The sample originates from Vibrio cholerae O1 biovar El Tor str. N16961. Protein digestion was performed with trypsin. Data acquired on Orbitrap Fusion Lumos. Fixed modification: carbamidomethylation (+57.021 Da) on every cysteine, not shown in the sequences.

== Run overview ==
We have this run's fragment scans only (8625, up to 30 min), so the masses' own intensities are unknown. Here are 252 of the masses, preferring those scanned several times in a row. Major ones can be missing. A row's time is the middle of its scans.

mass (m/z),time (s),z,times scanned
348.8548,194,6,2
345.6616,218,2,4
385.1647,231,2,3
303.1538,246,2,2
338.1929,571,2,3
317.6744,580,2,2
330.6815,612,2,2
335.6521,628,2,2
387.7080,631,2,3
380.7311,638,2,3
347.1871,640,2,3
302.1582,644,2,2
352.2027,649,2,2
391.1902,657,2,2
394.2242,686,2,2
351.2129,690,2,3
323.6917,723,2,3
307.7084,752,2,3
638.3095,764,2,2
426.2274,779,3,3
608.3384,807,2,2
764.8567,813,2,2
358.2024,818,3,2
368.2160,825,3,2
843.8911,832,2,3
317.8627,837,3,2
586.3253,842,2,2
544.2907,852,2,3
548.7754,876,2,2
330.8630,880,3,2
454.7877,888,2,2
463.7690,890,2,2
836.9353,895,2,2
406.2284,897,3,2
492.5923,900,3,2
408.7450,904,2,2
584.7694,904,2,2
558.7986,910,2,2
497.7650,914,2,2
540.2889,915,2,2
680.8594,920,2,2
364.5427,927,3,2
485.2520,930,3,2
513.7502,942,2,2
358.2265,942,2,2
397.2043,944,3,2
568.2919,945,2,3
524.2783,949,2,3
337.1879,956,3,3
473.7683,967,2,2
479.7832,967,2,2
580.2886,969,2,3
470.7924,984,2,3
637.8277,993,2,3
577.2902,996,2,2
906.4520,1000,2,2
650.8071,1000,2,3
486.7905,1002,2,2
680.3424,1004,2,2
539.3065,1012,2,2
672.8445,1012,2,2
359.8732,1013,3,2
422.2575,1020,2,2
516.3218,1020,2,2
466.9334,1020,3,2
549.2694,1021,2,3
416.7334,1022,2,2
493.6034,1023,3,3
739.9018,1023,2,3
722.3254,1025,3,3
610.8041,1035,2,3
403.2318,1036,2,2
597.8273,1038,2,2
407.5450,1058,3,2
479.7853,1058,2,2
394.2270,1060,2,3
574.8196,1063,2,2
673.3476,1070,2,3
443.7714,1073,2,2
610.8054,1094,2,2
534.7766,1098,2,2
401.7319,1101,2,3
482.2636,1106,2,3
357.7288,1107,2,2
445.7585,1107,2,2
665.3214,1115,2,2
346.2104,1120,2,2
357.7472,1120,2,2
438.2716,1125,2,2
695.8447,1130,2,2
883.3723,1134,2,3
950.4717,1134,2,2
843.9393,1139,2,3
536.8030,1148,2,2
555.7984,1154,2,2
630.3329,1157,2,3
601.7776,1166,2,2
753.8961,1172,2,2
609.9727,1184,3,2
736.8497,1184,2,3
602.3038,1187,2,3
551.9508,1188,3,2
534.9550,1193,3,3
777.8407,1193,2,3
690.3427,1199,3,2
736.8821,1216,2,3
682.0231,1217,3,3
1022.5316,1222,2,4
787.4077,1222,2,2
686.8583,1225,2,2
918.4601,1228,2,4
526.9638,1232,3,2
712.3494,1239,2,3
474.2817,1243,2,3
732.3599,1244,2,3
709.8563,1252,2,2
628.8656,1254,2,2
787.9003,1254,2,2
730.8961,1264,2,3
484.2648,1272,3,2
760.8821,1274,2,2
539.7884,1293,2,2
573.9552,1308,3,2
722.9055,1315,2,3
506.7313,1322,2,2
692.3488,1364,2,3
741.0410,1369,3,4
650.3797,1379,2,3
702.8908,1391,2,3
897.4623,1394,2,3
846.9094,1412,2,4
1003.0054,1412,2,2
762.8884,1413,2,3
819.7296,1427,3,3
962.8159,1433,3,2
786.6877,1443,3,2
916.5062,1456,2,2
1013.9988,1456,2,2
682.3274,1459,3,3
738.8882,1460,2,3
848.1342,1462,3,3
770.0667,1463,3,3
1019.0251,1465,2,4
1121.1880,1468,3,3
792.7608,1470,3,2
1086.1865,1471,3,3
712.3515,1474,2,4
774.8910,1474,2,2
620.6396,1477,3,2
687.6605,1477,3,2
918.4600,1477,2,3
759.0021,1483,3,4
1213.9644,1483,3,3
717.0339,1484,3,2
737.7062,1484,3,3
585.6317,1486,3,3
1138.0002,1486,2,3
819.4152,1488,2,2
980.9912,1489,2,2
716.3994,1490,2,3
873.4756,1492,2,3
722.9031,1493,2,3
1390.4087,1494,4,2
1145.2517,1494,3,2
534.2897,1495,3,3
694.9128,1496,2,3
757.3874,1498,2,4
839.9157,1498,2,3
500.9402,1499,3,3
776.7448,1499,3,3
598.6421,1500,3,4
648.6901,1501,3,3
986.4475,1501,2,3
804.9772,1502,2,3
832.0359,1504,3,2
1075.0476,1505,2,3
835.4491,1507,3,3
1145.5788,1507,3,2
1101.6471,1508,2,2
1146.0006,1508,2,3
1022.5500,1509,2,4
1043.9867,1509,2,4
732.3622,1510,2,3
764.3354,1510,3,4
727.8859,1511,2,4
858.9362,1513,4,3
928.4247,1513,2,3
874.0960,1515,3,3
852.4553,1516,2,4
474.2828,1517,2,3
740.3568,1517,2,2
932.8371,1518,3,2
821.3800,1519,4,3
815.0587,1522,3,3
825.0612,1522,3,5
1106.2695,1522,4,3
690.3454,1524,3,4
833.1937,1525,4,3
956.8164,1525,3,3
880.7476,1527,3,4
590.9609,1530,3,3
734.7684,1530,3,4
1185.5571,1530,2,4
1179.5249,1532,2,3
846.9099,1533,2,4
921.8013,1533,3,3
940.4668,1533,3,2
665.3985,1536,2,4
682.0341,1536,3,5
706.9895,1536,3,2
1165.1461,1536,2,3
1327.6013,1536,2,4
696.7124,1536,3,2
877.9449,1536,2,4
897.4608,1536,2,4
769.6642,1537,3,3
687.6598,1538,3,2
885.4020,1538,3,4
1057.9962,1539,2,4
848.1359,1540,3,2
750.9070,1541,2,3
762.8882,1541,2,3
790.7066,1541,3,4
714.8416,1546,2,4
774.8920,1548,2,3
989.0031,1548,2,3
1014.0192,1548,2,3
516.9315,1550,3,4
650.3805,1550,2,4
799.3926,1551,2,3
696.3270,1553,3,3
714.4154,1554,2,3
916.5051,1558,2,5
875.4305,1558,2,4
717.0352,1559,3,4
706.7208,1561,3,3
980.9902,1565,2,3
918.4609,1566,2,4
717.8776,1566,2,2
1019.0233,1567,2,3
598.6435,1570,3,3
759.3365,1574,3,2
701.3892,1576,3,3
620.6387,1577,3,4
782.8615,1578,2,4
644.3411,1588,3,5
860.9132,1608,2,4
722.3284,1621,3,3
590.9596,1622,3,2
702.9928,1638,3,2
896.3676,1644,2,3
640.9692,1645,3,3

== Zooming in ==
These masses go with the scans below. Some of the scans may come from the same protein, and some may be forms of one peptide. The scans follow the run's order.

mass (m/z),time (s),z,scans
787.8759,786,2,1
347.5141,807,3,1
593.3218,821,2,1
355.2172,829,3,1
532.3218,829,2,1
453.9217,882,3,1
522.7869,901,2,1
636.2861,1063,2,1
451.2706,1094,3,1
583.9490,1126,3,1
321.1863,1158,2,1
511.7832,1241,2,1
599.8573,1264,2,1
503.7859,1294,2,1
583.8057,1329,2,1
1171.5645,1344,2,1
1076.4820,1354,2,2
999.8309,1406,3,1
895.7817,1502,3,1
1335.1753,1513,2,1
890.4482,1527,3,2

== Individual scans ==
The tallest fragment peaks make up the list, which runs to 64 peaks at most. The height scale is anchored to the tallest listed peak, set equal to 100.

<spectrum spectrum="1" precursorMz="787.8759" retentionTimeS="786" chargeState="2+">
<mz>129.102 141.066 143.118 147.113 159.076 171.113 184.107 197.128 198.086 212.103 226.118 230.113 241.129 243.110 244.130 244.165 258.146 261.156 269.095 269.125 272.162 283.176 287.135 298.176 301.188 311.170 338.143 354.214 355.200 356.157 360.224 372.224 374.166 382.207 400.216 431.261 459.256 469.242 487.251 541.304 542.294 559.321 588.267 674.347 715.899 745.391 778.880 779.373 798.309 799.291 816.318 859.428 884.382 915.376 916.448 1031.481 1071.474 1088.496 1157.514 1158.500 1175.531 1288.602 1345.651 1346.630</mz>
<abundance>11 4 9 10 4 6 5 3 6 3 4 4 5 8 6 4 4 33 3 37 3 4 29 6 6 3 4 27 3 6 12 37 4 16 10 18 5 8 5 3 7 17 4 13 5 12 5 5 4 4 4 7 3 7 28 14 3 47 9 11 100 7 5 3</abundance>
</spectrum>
Proposed peptide: AGTGISGN(+0.98)GNADQAVNK (0.99)
Annotation: y1 (147.11), y2 (261.16), y3 (360.22), y4 (431.26), y5 (559.32), y6 (674.35), y7 (745.39), y8 (859.43), y9 (916.45), y10 (1031.48), y11 (1088.50), y12 (1175.53), y12 2+ (588.27), y13 (1288.60), b3 (230.11), b4 (287.14), b5 (400.22), b6 (487.25), y1-H2O (129.10), y2-NH3 (244.13), y5-NH3 (542.29), y11-NH3 (1071.47), y12-H2O (1157.51), y12-NH3 (1158.50), b3-H2O (212.10), b4-H2O (269.13), b5-H2O (382.21), b6-H2O (469.24), b11-NH3 (884.38), a5 (372.22), a6 (459.26), int GT-H2O (141.07), int GI-CO (143.12), int GT (159.08), int GI (171.11), int GNA (243.11), int GIS (258.15), int TGI (272.16)

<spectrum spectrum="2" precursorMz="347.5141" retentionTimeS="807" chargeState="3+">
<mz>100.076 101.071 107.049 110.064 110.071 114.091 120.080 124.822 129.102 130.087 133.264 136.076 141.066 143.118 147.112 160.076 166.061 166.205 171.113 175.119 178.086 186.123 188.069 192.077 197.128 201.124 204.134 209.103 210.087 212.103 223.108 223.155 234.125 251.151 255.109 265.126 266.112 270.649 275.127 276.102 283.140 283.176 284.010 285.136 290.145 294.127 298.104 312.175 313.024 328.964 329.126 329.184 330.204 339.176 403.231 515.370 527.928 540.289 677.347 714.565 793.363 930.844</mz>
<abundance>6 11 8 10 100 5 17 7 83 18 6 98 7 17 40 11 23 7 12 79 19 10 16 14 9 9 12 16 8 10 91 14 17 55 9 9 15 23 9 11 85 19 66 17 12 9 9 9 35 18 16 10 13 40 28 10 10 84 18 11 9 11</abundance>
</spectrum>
Proposed peptide: SYLHHLDR (0.99)
Annotation: y1 (175.12), y2 (290.15), y3 (403.23), y4 (540.29), y4 2+ (270.65), y5 (677.35), y5 2+ (339.18), a2 (223.11), H immonium (110.07), Y immonium (136.08)

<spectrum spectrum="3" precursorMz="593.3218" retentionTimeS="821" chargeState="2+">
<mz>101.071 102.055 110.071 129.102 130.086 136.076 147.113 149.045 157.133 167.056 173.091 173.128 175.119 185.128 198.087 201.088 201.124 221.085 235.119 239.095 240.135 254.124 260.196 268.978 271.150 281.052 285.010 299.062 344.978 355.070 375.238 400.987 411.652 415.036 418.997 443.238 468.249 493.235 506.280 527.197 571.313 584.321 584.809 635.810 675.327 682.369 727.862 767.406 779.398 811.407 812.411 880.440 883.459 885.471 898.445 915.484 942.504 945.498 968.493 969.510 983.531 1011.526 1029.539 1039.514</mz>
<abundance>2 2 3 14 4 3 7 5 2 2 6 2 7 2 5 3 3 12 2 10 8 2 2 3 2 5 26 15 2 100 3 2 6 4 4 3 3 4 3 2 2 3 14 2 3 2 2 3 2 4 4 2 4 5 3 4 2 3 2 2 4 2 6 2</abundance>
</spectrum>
Proposed peptide: RNPTGGVESLR (0.90)
Annotation: y1 (175.12), y3 (375.24), y9 (915.48), y10 (1029.54), b2 (271.15), b7 (682.37), b8 (811.41), b9 (898.45), b10 (1011.53), b2-NH3 (254.12), b9-H2O (880.44), a10 (983.53), precursor-H2O 2+ (584.32), precursor-NH3 2+ (584.81), E immonium (102.06)

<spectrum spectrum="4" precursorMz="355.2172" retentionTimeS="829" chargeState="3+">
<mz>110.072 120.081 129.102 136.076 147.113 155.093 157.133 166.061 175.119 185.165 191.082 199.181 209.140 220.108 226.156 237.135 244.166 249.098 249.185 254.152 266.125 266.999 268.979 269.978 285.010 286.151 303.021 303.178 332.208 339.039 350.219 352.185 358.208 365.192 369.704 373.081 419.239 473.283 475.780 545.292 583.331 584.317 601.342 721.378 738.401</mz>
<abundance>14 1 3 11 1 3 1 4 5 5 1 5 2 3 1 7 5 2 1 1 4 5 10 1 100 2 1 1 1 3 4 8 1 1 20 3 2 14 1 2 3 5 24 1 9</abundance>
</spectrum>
Proposed peptide: ILVHQGLQR (0.99)
Annotation: y1 (175.12), y2 (303.18), y4 (473.28), y5 (601.34), y6 (738.40), y6 2+ (369.70), y7 2+ (419.24), y8 2+ (475.78), y2-NH3 (286.15), y5-NH3 (584.32), y6-NH3 (721.38), a2 (199.18), int LVH (350.22), int VHQ (365.19), H immonium (110.07)

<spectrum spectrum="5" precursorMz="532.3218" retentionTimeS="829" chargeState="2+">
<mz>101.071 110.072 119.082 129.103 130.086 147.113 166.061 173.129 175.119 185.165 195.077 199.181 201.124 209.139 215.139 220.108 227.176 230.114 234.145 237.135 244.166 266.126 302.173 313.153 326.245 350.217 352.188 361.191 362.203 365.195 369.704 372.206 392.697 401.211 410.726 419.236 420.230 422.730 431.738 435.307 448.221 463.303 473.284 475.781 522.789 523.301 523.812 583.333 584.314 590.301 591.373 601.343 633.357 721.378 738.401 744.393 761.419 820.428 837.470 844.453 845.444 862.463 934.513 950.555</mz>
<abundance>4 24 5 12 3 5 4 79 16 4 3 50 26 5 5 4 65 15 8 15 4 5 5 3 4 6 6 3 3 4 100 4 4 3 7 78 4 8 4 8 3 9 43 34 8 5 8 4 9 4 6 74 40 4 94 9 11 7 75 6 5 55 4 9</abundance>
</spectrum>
Same neutral mass as scan 4, at another charge and at about the same time. Shared peaks include that scan's y1, y4, y5, y6, y6 2+, y7 2+ and y8 2+.
Proposed peptide: ILVHQGLQR (0.99)
Annotation: y1 (175.12), y4 (473.28), y5 (601.34), y6 (738.40), y6 2+ (369.70), y7 (837.47), y7 2+ (419.24), y8 (950.56), y8 2+ (475.78), b2 (227.18), b3 (326.25), b4 (463.30), y5-NH3 (584.31), y6-NH3 (721.38), y6-NH3 2+ (361.19), y7-NH3 2+ (410.73), a2 (199.18), a4 (435.31), precursor-NH3 2+ (523.81), int VH-CO (209.14), int VH (237.14), int HQ (266.13), int LVH (350.22), int VHQ (365.20), Q immonium (101.07), H immonium (110.07)
Probable co-eluting peptide: SITQTIGQSK, charge 2, m/z 531.79; its peaks: y1 (147.11), b2 (201.12), y2 (234.15), b3 (302.17), y3 (362.20), y6 (633.36), y7 (761.42), y8 (862.46)

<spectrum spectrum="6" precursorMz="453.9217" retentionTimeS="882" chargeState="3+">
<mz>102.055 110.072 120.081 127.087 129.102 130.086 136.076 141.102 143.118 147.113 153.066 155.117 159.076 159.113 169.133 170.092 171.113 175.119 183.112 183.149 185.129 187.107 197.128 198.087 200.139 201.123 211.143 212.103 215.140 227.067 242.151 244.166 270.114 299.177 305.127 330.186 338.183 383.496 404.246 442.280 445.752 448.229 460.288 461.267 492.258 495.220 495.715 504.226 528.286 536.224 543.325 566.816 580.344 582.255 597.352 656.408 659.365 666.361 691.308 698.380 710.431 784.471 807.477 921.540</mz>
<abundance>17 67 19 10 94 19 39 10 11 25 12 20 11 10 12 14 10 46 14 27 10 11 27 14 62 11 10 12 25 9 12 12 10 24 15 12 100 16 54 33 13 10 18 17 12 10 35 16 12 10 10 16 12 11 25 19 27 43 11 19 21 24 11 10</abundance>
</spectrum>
Proposed peptide: NLPNHQLTPVAR (0.99)
Annotation: y1 (175.12), y4 (442.28), y5 (543.33), y6 (656.41), y7 (784.47), y8 (921.54), y8 2+ (461.27), y10 2+ (566.82), a2 (200.14), H immonium (110.07)

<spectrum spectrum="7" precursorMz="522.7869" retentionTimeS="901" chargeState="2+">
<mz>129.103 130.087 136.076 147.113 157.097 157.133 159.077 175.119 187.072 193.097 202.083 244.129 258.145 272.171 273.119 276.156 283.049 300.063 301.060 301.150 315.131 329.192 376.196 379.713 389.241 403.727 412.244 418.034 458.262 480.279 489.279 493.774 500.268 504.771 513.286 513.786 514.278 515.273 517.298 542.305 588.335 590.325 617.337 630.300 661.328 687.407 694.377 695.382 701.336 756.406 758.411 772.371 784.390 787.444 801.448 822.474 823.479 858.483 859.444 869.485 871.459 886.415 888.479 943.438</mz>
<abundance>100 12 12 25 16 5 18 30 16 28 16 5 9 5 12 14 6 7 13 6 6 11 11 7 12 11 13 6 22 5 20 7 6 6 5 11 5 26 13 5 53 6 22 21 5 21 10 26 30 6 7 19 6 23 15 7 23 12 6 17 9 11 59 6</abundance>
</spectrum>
Proposed peptide: GVSNVAQLEK (0.99)
Annotation: y1 (147.11), y2 (276.16), y3 (389.24), y4 (517.30), y5 (588.34), y6 (687.41), y7 (801.45), y8 (888.48), b2 (157.10), b3 (244.13), y1-NH3 (130.09), y2-H2O (258.15), y4-NH3 (500.27), y8-NH3 (871.46), a2 (129.10), precursor-H2O 2+ (513.79), precursor-NH3 2+ (514.28), int VSN (301.15)
Probable co-eluting peptide: TGNAADWGPR, charge 2, m/z 522.75; its peaks: b2 (159.08), y1 (175.12), y2 (272.17), b3 (273.12), y3 (329.19), y4 (515.27), y5 (630.30), y6 (701.34), y7 (772.37), y8 (886.42), y9 (943.44)

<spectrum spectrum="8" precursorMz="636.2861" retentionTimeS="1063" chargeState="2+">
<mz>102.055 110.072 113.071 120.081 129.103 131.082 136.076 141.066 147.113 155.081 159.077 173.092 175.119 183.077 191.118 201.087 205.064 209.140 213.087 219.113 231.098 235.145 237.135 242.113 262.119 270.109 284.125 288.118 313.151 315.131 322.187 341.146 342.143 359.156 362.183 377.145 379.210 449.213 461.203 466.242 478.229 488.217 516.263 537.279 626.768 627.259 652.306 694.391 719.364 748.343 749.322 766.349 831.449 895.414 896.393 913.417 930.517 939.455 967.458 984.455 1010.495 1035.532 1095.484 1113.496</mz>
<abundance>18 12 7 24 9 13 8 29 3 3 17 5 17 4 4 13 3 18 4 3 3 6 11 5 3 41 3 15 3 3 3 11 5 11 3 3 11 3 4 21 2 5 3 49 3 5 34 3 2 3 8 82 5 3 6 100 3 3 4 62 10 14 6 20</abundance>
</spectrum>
Proposed peptide: GTEAFNDASGFR (0.99)
Annotation: y1 (175.12), y2 (322.19), y3 (379.21), y4 (466.24), y5 (537.28), y6 (652.31), y7 (766.35), y8 (913.42), y9 (984.46), y10 (1113.50), b2 (159.08), b3 (288.12), b4 (359.16), y3-NH3 (362.18), y4-NH3 (449.21), y7-H2O (748.34), y7-NH3 (749.32), y8-H2O (895.41), y8-NH3 (896.39), y10-H2O (1095.48), b2-H2O (141.07), b3-H2O (270.11), b4-H2O (341.15), b5-H2O (488.22), a2 (131.08), int EA-CO (173.09), int EA-H2O (183.08), int AF-CO (191.12), int EA (201.09), int TE-H2O (213.09), int AF (219.11), int TE (231.10), int FN (262.12), int FND (377.15), E immonium (102.06), F immonium (120.08)

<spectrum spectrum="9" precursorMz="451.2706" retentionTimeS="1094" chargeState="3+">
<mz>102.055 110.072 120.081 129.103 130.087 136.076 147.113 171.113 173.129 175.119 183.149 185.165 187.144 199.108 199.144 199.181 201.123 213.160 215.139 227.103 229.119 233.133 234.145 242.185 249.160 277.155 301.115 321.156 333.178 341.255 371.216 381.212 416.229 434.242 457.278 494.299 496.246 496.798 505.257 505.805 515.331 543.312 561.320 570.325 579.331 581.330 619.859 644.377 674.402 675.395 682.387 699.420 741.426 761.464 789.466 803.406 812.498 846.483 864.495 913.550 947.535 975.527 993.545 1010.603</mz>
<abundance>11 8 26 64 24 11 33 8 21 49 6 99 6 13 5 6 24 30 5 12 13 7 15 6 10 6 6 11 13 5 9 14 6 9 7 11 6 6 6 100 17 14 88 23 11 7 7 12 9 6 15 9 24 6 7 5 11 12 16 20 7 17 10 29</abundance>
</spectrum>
Proposed peptide: LVEPTLRPLGEK (0.99)
Annotation: y1 (147.11), y3 (333.18), y5 (543.31), y6 (699.42), y7 (812.50), y8 (913.55), y8 2+ (457.28), y9 (1010.60), y9 2+ (505.81), y10 2+ (570.33), y11 2+ (619.86), b2 (213.16), y1-H2O (129.10), y1-NH3 (130.09), y6-NH3 (682.39), y9-H2O 2+ (496.80), y10-H2O 2+ (561.32), a2 (185.17), int LG (171.11), int TL-CO (187.14), int PT (199.11), int VE-CO (201.12), int TL (215.14), int EP (227.10), int VE (229.12), E immonium (102.06)
Probable co-eluting peptide: LKVPENSSLFSK, charge 3, m/z 450.25; its peaks: y2 (234.15), b2 (242.19), b3 (341.26), y3 (381.21), y4 (494.30), y5 (581.33)

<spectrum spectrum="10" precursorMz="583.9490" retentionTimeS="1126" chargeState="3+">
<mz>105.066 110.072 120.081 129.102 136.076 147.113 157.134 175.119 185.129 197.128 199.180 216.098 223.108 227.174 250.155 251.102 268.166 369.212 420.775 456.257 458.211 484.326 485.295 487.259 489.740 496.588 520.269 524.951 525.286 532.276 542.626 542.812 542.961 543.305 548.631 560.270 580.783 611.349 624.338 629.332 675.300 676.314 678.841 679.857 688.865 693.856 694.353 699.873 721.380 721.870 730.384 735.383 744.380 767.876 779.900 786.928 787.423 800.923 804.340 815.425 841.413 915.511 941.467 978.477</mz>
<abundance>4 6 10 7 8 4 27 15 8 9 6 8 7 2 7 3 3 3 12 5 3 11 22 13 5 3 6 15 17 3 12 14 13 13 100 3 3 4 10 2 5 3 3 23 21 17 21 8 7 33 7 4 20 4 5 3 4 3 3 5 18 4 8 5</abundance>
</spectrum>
Proposed peptide: SQFFYVHPENPQTR (0.90)
Annotation: y1 (175.12), y7 (841.41), y8 (978.48), y8 2+ (489.74), y12 2+ (767.88), b2 (216.10), H immonium (110.07), F immonium (120.08), Y immonium (136.08)

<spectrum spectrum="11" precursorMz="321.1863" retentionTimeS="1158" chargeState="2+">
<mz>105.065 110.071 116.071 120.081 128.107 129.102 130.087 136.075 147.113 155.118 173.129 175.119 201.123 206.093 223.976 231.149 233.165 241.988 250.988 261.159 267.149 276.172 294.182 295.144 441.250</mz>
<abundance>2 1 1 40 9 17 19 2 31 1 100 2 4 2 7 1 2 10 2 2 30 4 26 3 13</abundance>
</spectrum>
Proposed peptide: not identified

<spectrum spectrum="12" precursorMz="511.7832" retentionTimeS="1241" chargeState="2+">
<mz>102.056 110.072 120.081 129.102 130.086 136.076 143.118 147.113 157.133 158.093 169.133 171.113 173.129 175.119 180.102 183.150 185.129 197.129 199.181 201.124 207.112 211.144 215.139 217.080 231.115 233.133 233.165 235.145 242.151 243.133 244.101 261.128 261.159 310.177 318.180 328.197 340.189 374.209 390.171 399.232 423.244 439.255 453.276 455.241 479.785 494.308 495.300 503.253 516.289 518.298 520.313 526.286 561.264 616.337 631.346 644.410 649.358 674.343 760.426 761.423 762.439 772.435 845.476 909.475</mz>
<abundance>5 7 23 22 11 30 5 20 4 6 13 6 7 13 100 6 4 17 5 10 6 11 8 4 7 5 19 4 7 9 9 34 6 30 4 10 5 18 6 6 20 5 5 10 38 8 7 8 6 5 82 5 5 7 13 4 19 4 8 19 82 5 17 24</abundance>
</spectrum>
Proposed peptide: LM(+15.99)LEPLYK (0.99)
Annotation: y1 (147.11), y2 (310.18), y4 (520.31), y5 (649.36), y6 (762.44), y7 (909.48), y7 2+ (455.24), b2 (261.13), b3 (374.21), b4 (503.25), y1-H2O (129.10), y1-NH3 (130.09), y5-H2O (631.35), y7-CH4SO (845.48), y7-CH4SO 2+ (423.24), b2-CH4SO (197.13), b4-CH4SO (439.26), a2 (233.13), precursor-CH4SO 2+ (479.79), int PL-CO (183.15), int PL (211.14), int LE-CO (215.14), int LE (243.13), int LEP (340.19), int M(+15.99)LE (390.17), E immonium (102.06), Y immonium (136.08)

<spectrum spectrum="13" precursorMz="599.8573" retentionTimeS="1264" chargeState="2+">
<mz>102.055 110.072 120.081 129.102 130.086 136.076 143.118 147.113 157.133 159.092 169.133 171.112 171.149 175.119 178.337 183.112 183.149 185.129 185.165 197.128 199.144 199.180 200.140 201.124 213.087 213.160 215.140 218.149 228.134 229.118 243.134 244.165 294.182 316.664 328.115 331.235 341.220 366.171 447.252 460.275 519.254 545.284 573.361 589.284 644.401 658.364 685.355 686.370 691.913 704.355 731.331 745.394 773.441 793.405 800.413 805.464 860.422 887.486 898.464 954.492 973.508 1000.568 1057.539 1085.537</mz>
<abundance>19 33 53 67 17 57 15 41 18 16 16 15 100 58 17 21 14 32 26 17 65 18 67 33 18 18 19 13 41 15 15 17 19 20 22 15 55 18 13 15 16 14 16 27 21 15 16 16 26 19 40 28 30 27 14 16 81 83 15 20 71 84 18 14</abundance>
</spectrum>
Proposed peptide: VVINEAIELAK (0.99)
Annotation: y1 (147.11), y2 (218.15), y3 (331.24), y4 (460.28), y5 (573.36), y6 (644.40), y7 (773.44), y8 (887.49), y9 (1000.57), b2 (199.14), y1-H2O (129.10), y1-NH3 (130.09), y2-H2O (200.14), y2-NH3 (201.12), a2 (171.15), E immonium (102.06)
Probable co-eluting peptide: NLLDSALNGQR, charge 2, m/z 600.82; its peaks: y1 (175.12), b2 (228.13), b3 (341.22), y6 (658.36), y7 (745.39), y8 (860.42), b9 (898.46), y9 (973.51)

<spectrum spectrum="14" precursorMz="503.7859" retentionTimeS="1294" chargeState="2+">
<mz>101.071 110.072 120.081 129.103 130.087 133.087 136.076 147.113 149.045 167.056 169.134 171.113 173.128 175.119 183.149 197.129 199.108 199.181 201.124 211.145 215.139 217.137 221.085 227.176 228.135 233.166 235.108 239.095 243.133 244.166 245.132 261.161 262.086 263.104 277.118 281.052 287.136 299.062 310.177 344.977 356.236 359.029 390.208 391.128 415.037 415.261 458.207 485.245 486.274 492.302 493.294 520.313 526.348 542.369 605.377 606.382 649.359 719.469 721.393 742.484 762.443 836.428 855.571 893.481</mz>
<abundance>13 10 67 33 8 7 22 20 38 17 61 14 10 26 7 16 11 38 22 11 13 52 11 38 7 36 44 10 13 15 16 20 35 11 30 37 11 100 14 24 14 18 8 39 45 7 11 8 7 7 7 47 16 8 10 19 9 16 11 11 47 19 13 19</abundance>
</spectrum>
Relative to scan 12, the neutral mass is about 15.99 Da lighter. Recurring here: scan 12's y1, y2, y4, y5 and y6. Shifted by that mass: scan 12's b2 to 245.13, y7 to 893.48.
Proposed peptide: LMLEPLYK (0.99)
Annotation: y1 (147.11), y2 (310.18), y4 (520.31), y5 (649.36), y6 (762.44), y7 (893.48), b2 (245.13), y1-H2O (129.10), y1-NH3 (130.09), a2 (217.14), Y immonium (136.08)

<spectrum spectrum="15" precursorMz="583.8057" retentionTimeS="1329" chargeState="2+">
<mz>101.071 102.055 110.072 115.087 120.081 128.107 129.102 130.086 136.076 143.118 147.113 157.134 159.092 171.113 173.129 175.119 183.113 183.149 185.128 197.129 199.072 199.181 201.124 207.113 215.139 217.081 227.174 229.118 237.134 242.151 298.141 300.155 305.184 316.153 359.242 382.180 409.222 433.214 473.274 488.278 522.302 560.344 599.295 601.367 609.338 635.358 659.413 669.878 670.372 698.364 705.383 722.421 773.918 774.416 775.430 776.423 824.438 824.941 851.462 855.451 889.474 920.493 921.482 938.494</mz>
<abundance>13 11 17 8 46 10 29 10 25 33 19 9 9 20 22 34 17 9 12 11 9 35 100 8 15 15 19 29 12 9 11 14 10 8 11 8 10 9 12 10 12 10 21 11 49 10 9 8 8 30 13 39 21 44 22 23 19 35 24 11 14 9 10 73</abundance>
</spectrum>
Proposed peptide: DLSELSLYAR (0.99)
Annotation: y1 (175.12), y3 (409.22), y4 (522.30), y5 (609.34), y6 (722.42), y7 (851.46), y8 (938.49), b2 (229.12), b3 (316.15), y6-NH3 (705.38), y8-H2O (920.49), y8-NH3 (921.48), b3-H2O (298.14), a2 (201.12), E immonium (102.06), Y immonium (136.08)

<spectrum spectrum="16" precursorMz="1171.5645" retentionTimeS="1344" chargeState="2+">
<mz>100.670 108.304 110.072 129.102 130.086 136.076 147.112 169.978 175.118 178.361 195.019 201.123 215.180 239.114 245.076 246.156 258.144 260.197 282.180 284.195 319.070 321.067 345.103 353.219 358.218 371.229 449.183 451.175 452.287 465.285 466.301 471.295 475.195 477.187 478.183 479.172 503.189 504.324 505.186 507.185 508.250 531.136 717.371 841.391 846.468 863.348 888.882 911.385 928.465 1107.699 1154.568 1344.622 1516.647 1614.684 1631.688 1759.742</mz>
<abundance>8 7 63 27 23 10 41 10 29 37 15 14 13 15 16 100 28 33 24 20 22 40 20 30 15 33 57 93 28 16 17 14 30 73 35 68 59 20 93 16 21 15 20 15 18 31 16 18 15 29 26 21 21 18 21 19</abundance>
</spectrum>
Proposed peptide: LSVALVQDGDNTNSSGYIFDAR (0.90)
Annotation: y1 (175.12), y2 (246.16), y4 (508.25), y8 (928.47), y12 (1344.62), y14 (1516.65), y15 (1631.69), y16 (1759.74), b2 (201.12), b4 (371.23), y15-NH3 (1614.68), b3-H2O (282.18), b4-H2O (353.22), b5-H2O (466.30), int SVA (258.14), int VAL (284.20), Y immonium (136.08)

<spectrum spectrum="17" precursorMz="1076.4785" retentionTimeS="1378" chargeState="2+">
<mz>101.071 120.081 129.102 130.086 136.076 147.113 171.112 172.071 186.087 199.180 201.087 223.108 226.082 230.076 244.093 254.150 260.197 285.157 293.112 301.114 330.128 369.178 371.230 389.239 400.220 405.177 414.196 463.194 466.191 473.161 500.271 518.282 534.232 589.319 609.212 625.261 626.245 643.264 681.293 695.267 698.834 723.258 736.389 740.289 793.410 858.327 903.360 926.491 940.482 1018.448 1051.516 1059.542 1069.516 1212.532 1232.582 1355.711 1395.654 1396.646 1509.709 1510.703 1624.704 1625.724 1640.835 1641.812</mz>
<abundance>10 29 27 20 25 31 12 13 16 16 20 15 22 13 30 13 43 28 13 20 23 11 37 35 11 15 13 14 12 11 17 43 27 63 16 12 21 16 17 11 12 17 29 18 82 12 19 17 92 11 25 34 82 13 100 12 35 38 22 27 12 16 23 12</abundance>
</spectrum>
Proposed peptide: LGNENDNYYEFGFAEELK (0.99)
Annotation: y1 (147.11), y2 (260.20), y3 (389.24), y4 (518.28), y5 (589.32), y6 (736.39), y7 (793.41), y8 (940.48), y9 (1069.52), y10 (1232.58), y11 (1395.65), y12 (1509.71), y13 (1624.70), b2 (171.11), b3 (285.16), b4 (414.20), b6 (643.26), y1-H2O (129.10), y1-NH3 (130.09), y3-H2O (371.23), y4-H2O (500.27), y9-H2O (1051.52), b6-H2O (625.26), b6-NH3 (626.25), b7-NH3 (740.29), b8-NH3 (903.36), int GN (172.07), int AE (201.09), int NE-H2O (226.08), int ND (230.08), int NE (244.09), int YE (293.11), int GNE (301.11), int AEE (330.13), int GFAE (405.18), int NEND (473.16), F immonium (120.08), Y immonium (136.08), y11 13C (1396.65), y12 13C (1510.70)

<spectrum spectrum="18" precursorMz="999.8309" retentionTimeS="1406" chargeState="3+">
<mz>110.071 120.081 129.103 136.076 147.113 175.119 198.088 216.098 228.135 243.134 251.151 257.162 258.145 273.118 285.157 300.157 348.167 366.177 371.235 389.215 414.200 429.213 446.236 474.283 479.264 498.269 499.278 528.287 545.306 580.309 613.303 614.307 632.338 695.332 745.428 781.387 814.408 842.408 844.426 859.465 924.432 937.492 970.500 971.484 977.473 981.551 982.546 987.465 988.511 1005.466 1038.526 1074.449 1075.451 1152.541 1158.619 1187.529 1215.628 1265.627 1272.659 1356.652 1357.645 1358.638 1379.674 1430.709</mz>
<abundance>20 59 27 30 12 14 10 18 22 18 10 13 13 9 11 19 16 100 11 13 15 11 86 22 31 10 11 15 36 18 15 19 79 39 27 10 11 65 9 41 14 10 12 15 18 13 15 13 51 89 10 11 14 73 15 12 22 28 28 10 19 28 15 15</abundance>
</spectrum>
Proposed peptide: DIHITDFYFLNTSGTGGGIENLSVGNQK (0.90)
Annotation: y1 (147.11), y3 (389.22), y4 (446.24), y5 (545.31), y6 (632.34), y7 (745.43), y8 (859.47), y9 (988.51), y11 (1158.62), y12 (1215.63), y13 (1272.66), y15 (1430.71), b3 (366.18), b4 (479.26), b5 (580.31), b6 (695.33), b6 2+ (348.17), b7 (842.41), b8 (1005.47), b9 (1152.54), b10 (1265.63), b11 (1379.67), y1-H2O (129.10), y2-H2O (257.16), y2-NH3 (258.15), y4-NH3 (429.21), y5-NH3 (528.29), y9-H2O (970.50), y9-NH3 (971.48), b8-H2O (987.47), a7 (814.41), a8 (977.47), int NT-H2O (198.09), int NT (216.10), int LN (228.14), int IE (243.13), int IH (251.15), int GTGG (273.12), int GGGI (285.16), int GIE (300.16), int GIEN (414.20), H immonium (110.07), F immonium (120.08), Y immonium (136.08)

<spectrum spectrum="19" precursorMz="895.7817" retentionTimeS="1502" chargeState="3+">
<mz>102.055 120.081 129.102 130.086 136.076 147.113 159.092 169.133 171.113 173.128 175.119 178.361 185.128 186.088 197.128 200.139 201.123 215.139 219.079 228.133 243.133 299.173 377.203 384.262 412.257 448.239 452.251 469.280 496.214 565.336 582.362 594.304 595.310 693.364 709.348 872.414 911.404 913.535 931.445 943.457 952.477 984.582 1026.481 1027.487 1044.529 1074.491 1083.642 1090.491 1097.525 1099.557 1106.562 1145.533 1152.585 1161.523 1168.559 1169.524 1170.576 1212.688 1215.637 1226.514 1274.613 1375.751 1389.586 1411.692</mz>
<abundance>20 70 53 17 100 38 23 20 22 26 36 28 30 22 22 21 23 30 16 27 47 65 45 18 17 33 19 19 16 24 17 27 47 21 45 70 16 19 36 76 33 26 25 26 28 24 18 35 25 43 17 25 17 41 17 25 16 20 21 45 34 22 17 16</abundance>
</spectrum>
Proposed peptide: LANIGLWENASLELAM(+15.99)AYNFATEK (0.99)
Annotation: y1 (147.11), y3 (377.20), y4 (448.24), y5 (595.31), y6 (709.35), y7 (872.41), y8 (943.46), y9 (1090.49), y10 (1161.52), y11 (1274.61), b2 (185.13), b3 (299.17), b4 (412.26), b5 (469.28), b6 (582.36), y1-H2O (129.10), y1-NH3 (130.09), y10-CH4SO (1097.53), b5-NH3 (452.25), b6-NH3 (565.34), b11-NH3 (1152.59), a4 (384.26), int IG (171.11), int SL-CO (173.13), int AN (186.09), int NI-CO (200.14), int SL (201.12), int LE-CO (215.14), int AM(+15.99) (219.08), int NI (228.13), int LE (243.13), E immonium (102.06), F immonium (120.08), Y immonium (136.08), W immonium (159.09)

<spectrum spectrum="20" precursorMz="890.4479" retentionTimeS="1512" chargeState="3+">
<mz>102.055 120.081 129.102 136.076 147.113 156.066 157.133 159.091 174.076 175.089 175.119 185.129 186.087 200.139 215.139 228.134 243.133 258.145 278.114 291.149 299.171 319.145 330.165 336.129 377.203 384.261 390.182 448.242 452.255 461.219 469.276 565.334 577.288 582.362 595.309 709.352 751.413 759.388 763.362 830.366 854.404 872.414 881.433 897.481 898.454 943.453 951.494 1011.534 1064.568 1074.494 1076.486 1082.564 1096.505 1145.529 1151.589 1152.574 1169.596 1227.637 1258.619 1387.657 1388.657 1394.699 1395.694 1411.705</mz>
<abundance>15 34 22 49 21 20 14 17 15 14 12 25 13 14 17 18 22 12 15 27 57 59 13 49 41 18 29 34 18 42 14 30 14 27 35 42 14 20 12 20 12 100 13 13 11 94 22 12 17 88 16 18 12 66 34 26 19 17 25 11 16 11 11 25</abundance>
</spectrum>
Relative to scan 19, this peptide measures about 16.00 Da lighter. Recurring here: scan 19's b6, y1, y3, y4, y5, y6, y7 and y8. Moved by the same mass: scan 19's y9 to 1074.49, y10 to 1145.53, y11 to 1258.62.
Proposed peptide: LANIGLWENASLELAMAYNFATEK (0.99)
Annotation: y1 (147.11), y3 (377.20), y4 (448.24), y5 (595.31), y6 (709.35), y7 (872.41), y8 (943.45), y9 (1074.49), y10 (1145.53), y11 (1258.62), y12 (1387.66), b2 (185.13), b3 (299.17), b5 (469.28), b6 (582.36), b8 (897.48), b9 (1011.53), b10 (1082.56), b11 (1169.60), y1-H2O (129.10), y2-H2O (258.15), y7-H2O (854.40), b5-NH3 (452.26), b6-NH3 (565.33), b7-NH3 (751.41), b11-H2O (1151.59), b11-NH3 (1152.57), b13-NH3 (1394.70), a2 (157.13), int AN (186.09), int NI-CO (200.14), int LE-CO (215.14), int NI (228.13), int LE (243.13), int YN (278.11), int SLE (330.17), E immonium (102.06), F immonium (120.08), Y immonium (136.08), W immonium (159.09), y12 13C (1388.66), b13-NH3 13C (1395.69)

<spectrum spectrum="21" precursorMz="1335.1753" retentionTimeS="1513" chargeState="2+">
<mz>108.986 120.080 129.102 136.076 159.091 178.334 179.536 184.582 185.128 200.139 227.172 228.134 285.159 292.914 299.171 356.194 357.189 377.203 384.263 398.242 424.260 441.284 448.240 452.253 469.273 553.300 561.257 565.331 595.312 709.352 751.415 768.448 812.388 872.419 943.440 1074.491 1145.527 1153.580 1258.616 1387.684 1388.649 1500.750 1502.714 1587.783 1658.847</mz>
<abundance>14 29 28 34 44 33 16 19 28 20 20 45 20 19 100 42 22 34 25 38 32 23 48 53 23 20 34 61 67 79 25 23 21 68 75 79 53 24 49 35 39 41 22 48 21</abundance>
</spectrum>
The same neutral mass as scan 20, in a different charge state and at about the same time. Shared peaks include scan 20's y5, y6, y7, y8, y9, y10, y11 and y12.
Proposed peptide: LANIGLWENASLELAMAYNFATEK (0.90)
Annotation: y3 (377.20), y4 (448.24), y5 (595.31), y6 (709.35), y7 (872.42), y8 (943.44), y9 (1074.49), y10 (1145.53), y11 (1258.62), y12 (1387.68), y13 (1500.75), y14 (1587.78), b2 (185.13), b3 (299.17), b5 (469.27), b7 (768.45), y1-H2O (129.10), b5-NH3 (452.25), b6-NH3 (565.33), b7-NH3 (751.42), a5 (441.28), int NI-CO (200.14), int NI (228.13), int ANIG (356.19), int NIGL (398.24), F immonium (120.08), Y immonium (136.08), W immonium (159.09)

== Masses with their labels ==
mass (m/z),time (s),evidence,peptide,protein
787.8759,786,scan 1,AGTGISGN(+0.98)GNADQAVNK,lamB
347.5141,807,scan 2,SYLHHLDR,tgt
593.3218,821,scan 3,RNPTGGVESLR,ppc
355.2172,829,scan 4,ILVHQGLQR,Single-stranded-DNA-specific exonuclease RecJ (Q9KPF1)
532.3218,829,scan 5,ILVHQGLQR,Single-stranded-DNA-specific exonuclease RecJ (Q9KPF1)
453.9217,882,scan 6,NLPNHQLTPVAR,ppc
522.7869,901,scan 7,GVSNVAQLEK,Single-stranded-DNA-specific exonuclease RecJ (Q9KPF1)
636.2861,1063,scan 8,GTEAFNDASGFR,lamB
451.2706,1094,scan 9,LVEPTLRPLGEK,ppc
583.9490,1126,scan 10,SQFFYVHPENPQTR,YrdC-like domain-containing protein (Q9KSS8)
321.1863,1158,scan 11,no label,-
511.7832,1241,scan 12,LM(+15.99)LEPLYK,Single-stranded-DNA-specific exonuclease RecJ (Q9KPF1)
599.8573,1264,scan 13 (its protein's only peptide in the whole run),VVINEAIELAK,nusB (rests on one peptide)
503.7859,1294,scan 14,LMLEPLYK,Single-stranded-DNA-specific exonuclease RecJ (Q9KPF1)
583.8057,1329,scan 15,DLSELSLYAR,YrdC-like domain-containing protein (Q9KSS8)
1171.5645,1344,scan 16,LSVALVQDGDNTNSSGYIFDAR,lamB
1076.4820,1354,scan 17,LGNENDNYYEFGFAEELK,lamB
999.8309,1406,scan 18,DIHITDFYFLNTSGTGGGIENLSVGNQK,lamB
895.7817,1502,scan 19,LANIGLWENASLELAM(+15.99)AYNFATEK,lamB
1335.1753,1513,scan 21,LANIGLWENASLELAMAYNFATEK,lamB
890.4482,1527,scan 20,LANIGLWENASLELAMAYNFATEK,lamB

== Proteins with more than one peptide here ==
- Scans 1, 8, 16, 17, 18, 19, 20 and 21: 6 peptides of Maltoporin (lamB, Q56652). These scans cover residues 31-47, 53-70, 129-202 and 256-267 of its 412 residues.
- Scans 3, 6 and 9: 3 peptides of Phosphoenolpyruvate carboxylase (ppc, Q9KNT4). These scans cover residues 62-73, 700-710 and 783-794 of its 876 residues.
- Scans 4, 5, 7, 12 and 14: 3 peptides of Single-stranded-DNA-specific exonuclease RecJ (VC_2417, Q9KPF1). These scans cover residues 36-45, 248-256 and 522-529 of its 584 residues.
- Scans 10 and 15: 2 peptides of YrdC-like domain-containing protein (VC_1178, Q9KSS8). These scans cover residues 2-15 and 71-80 of its 206 residues.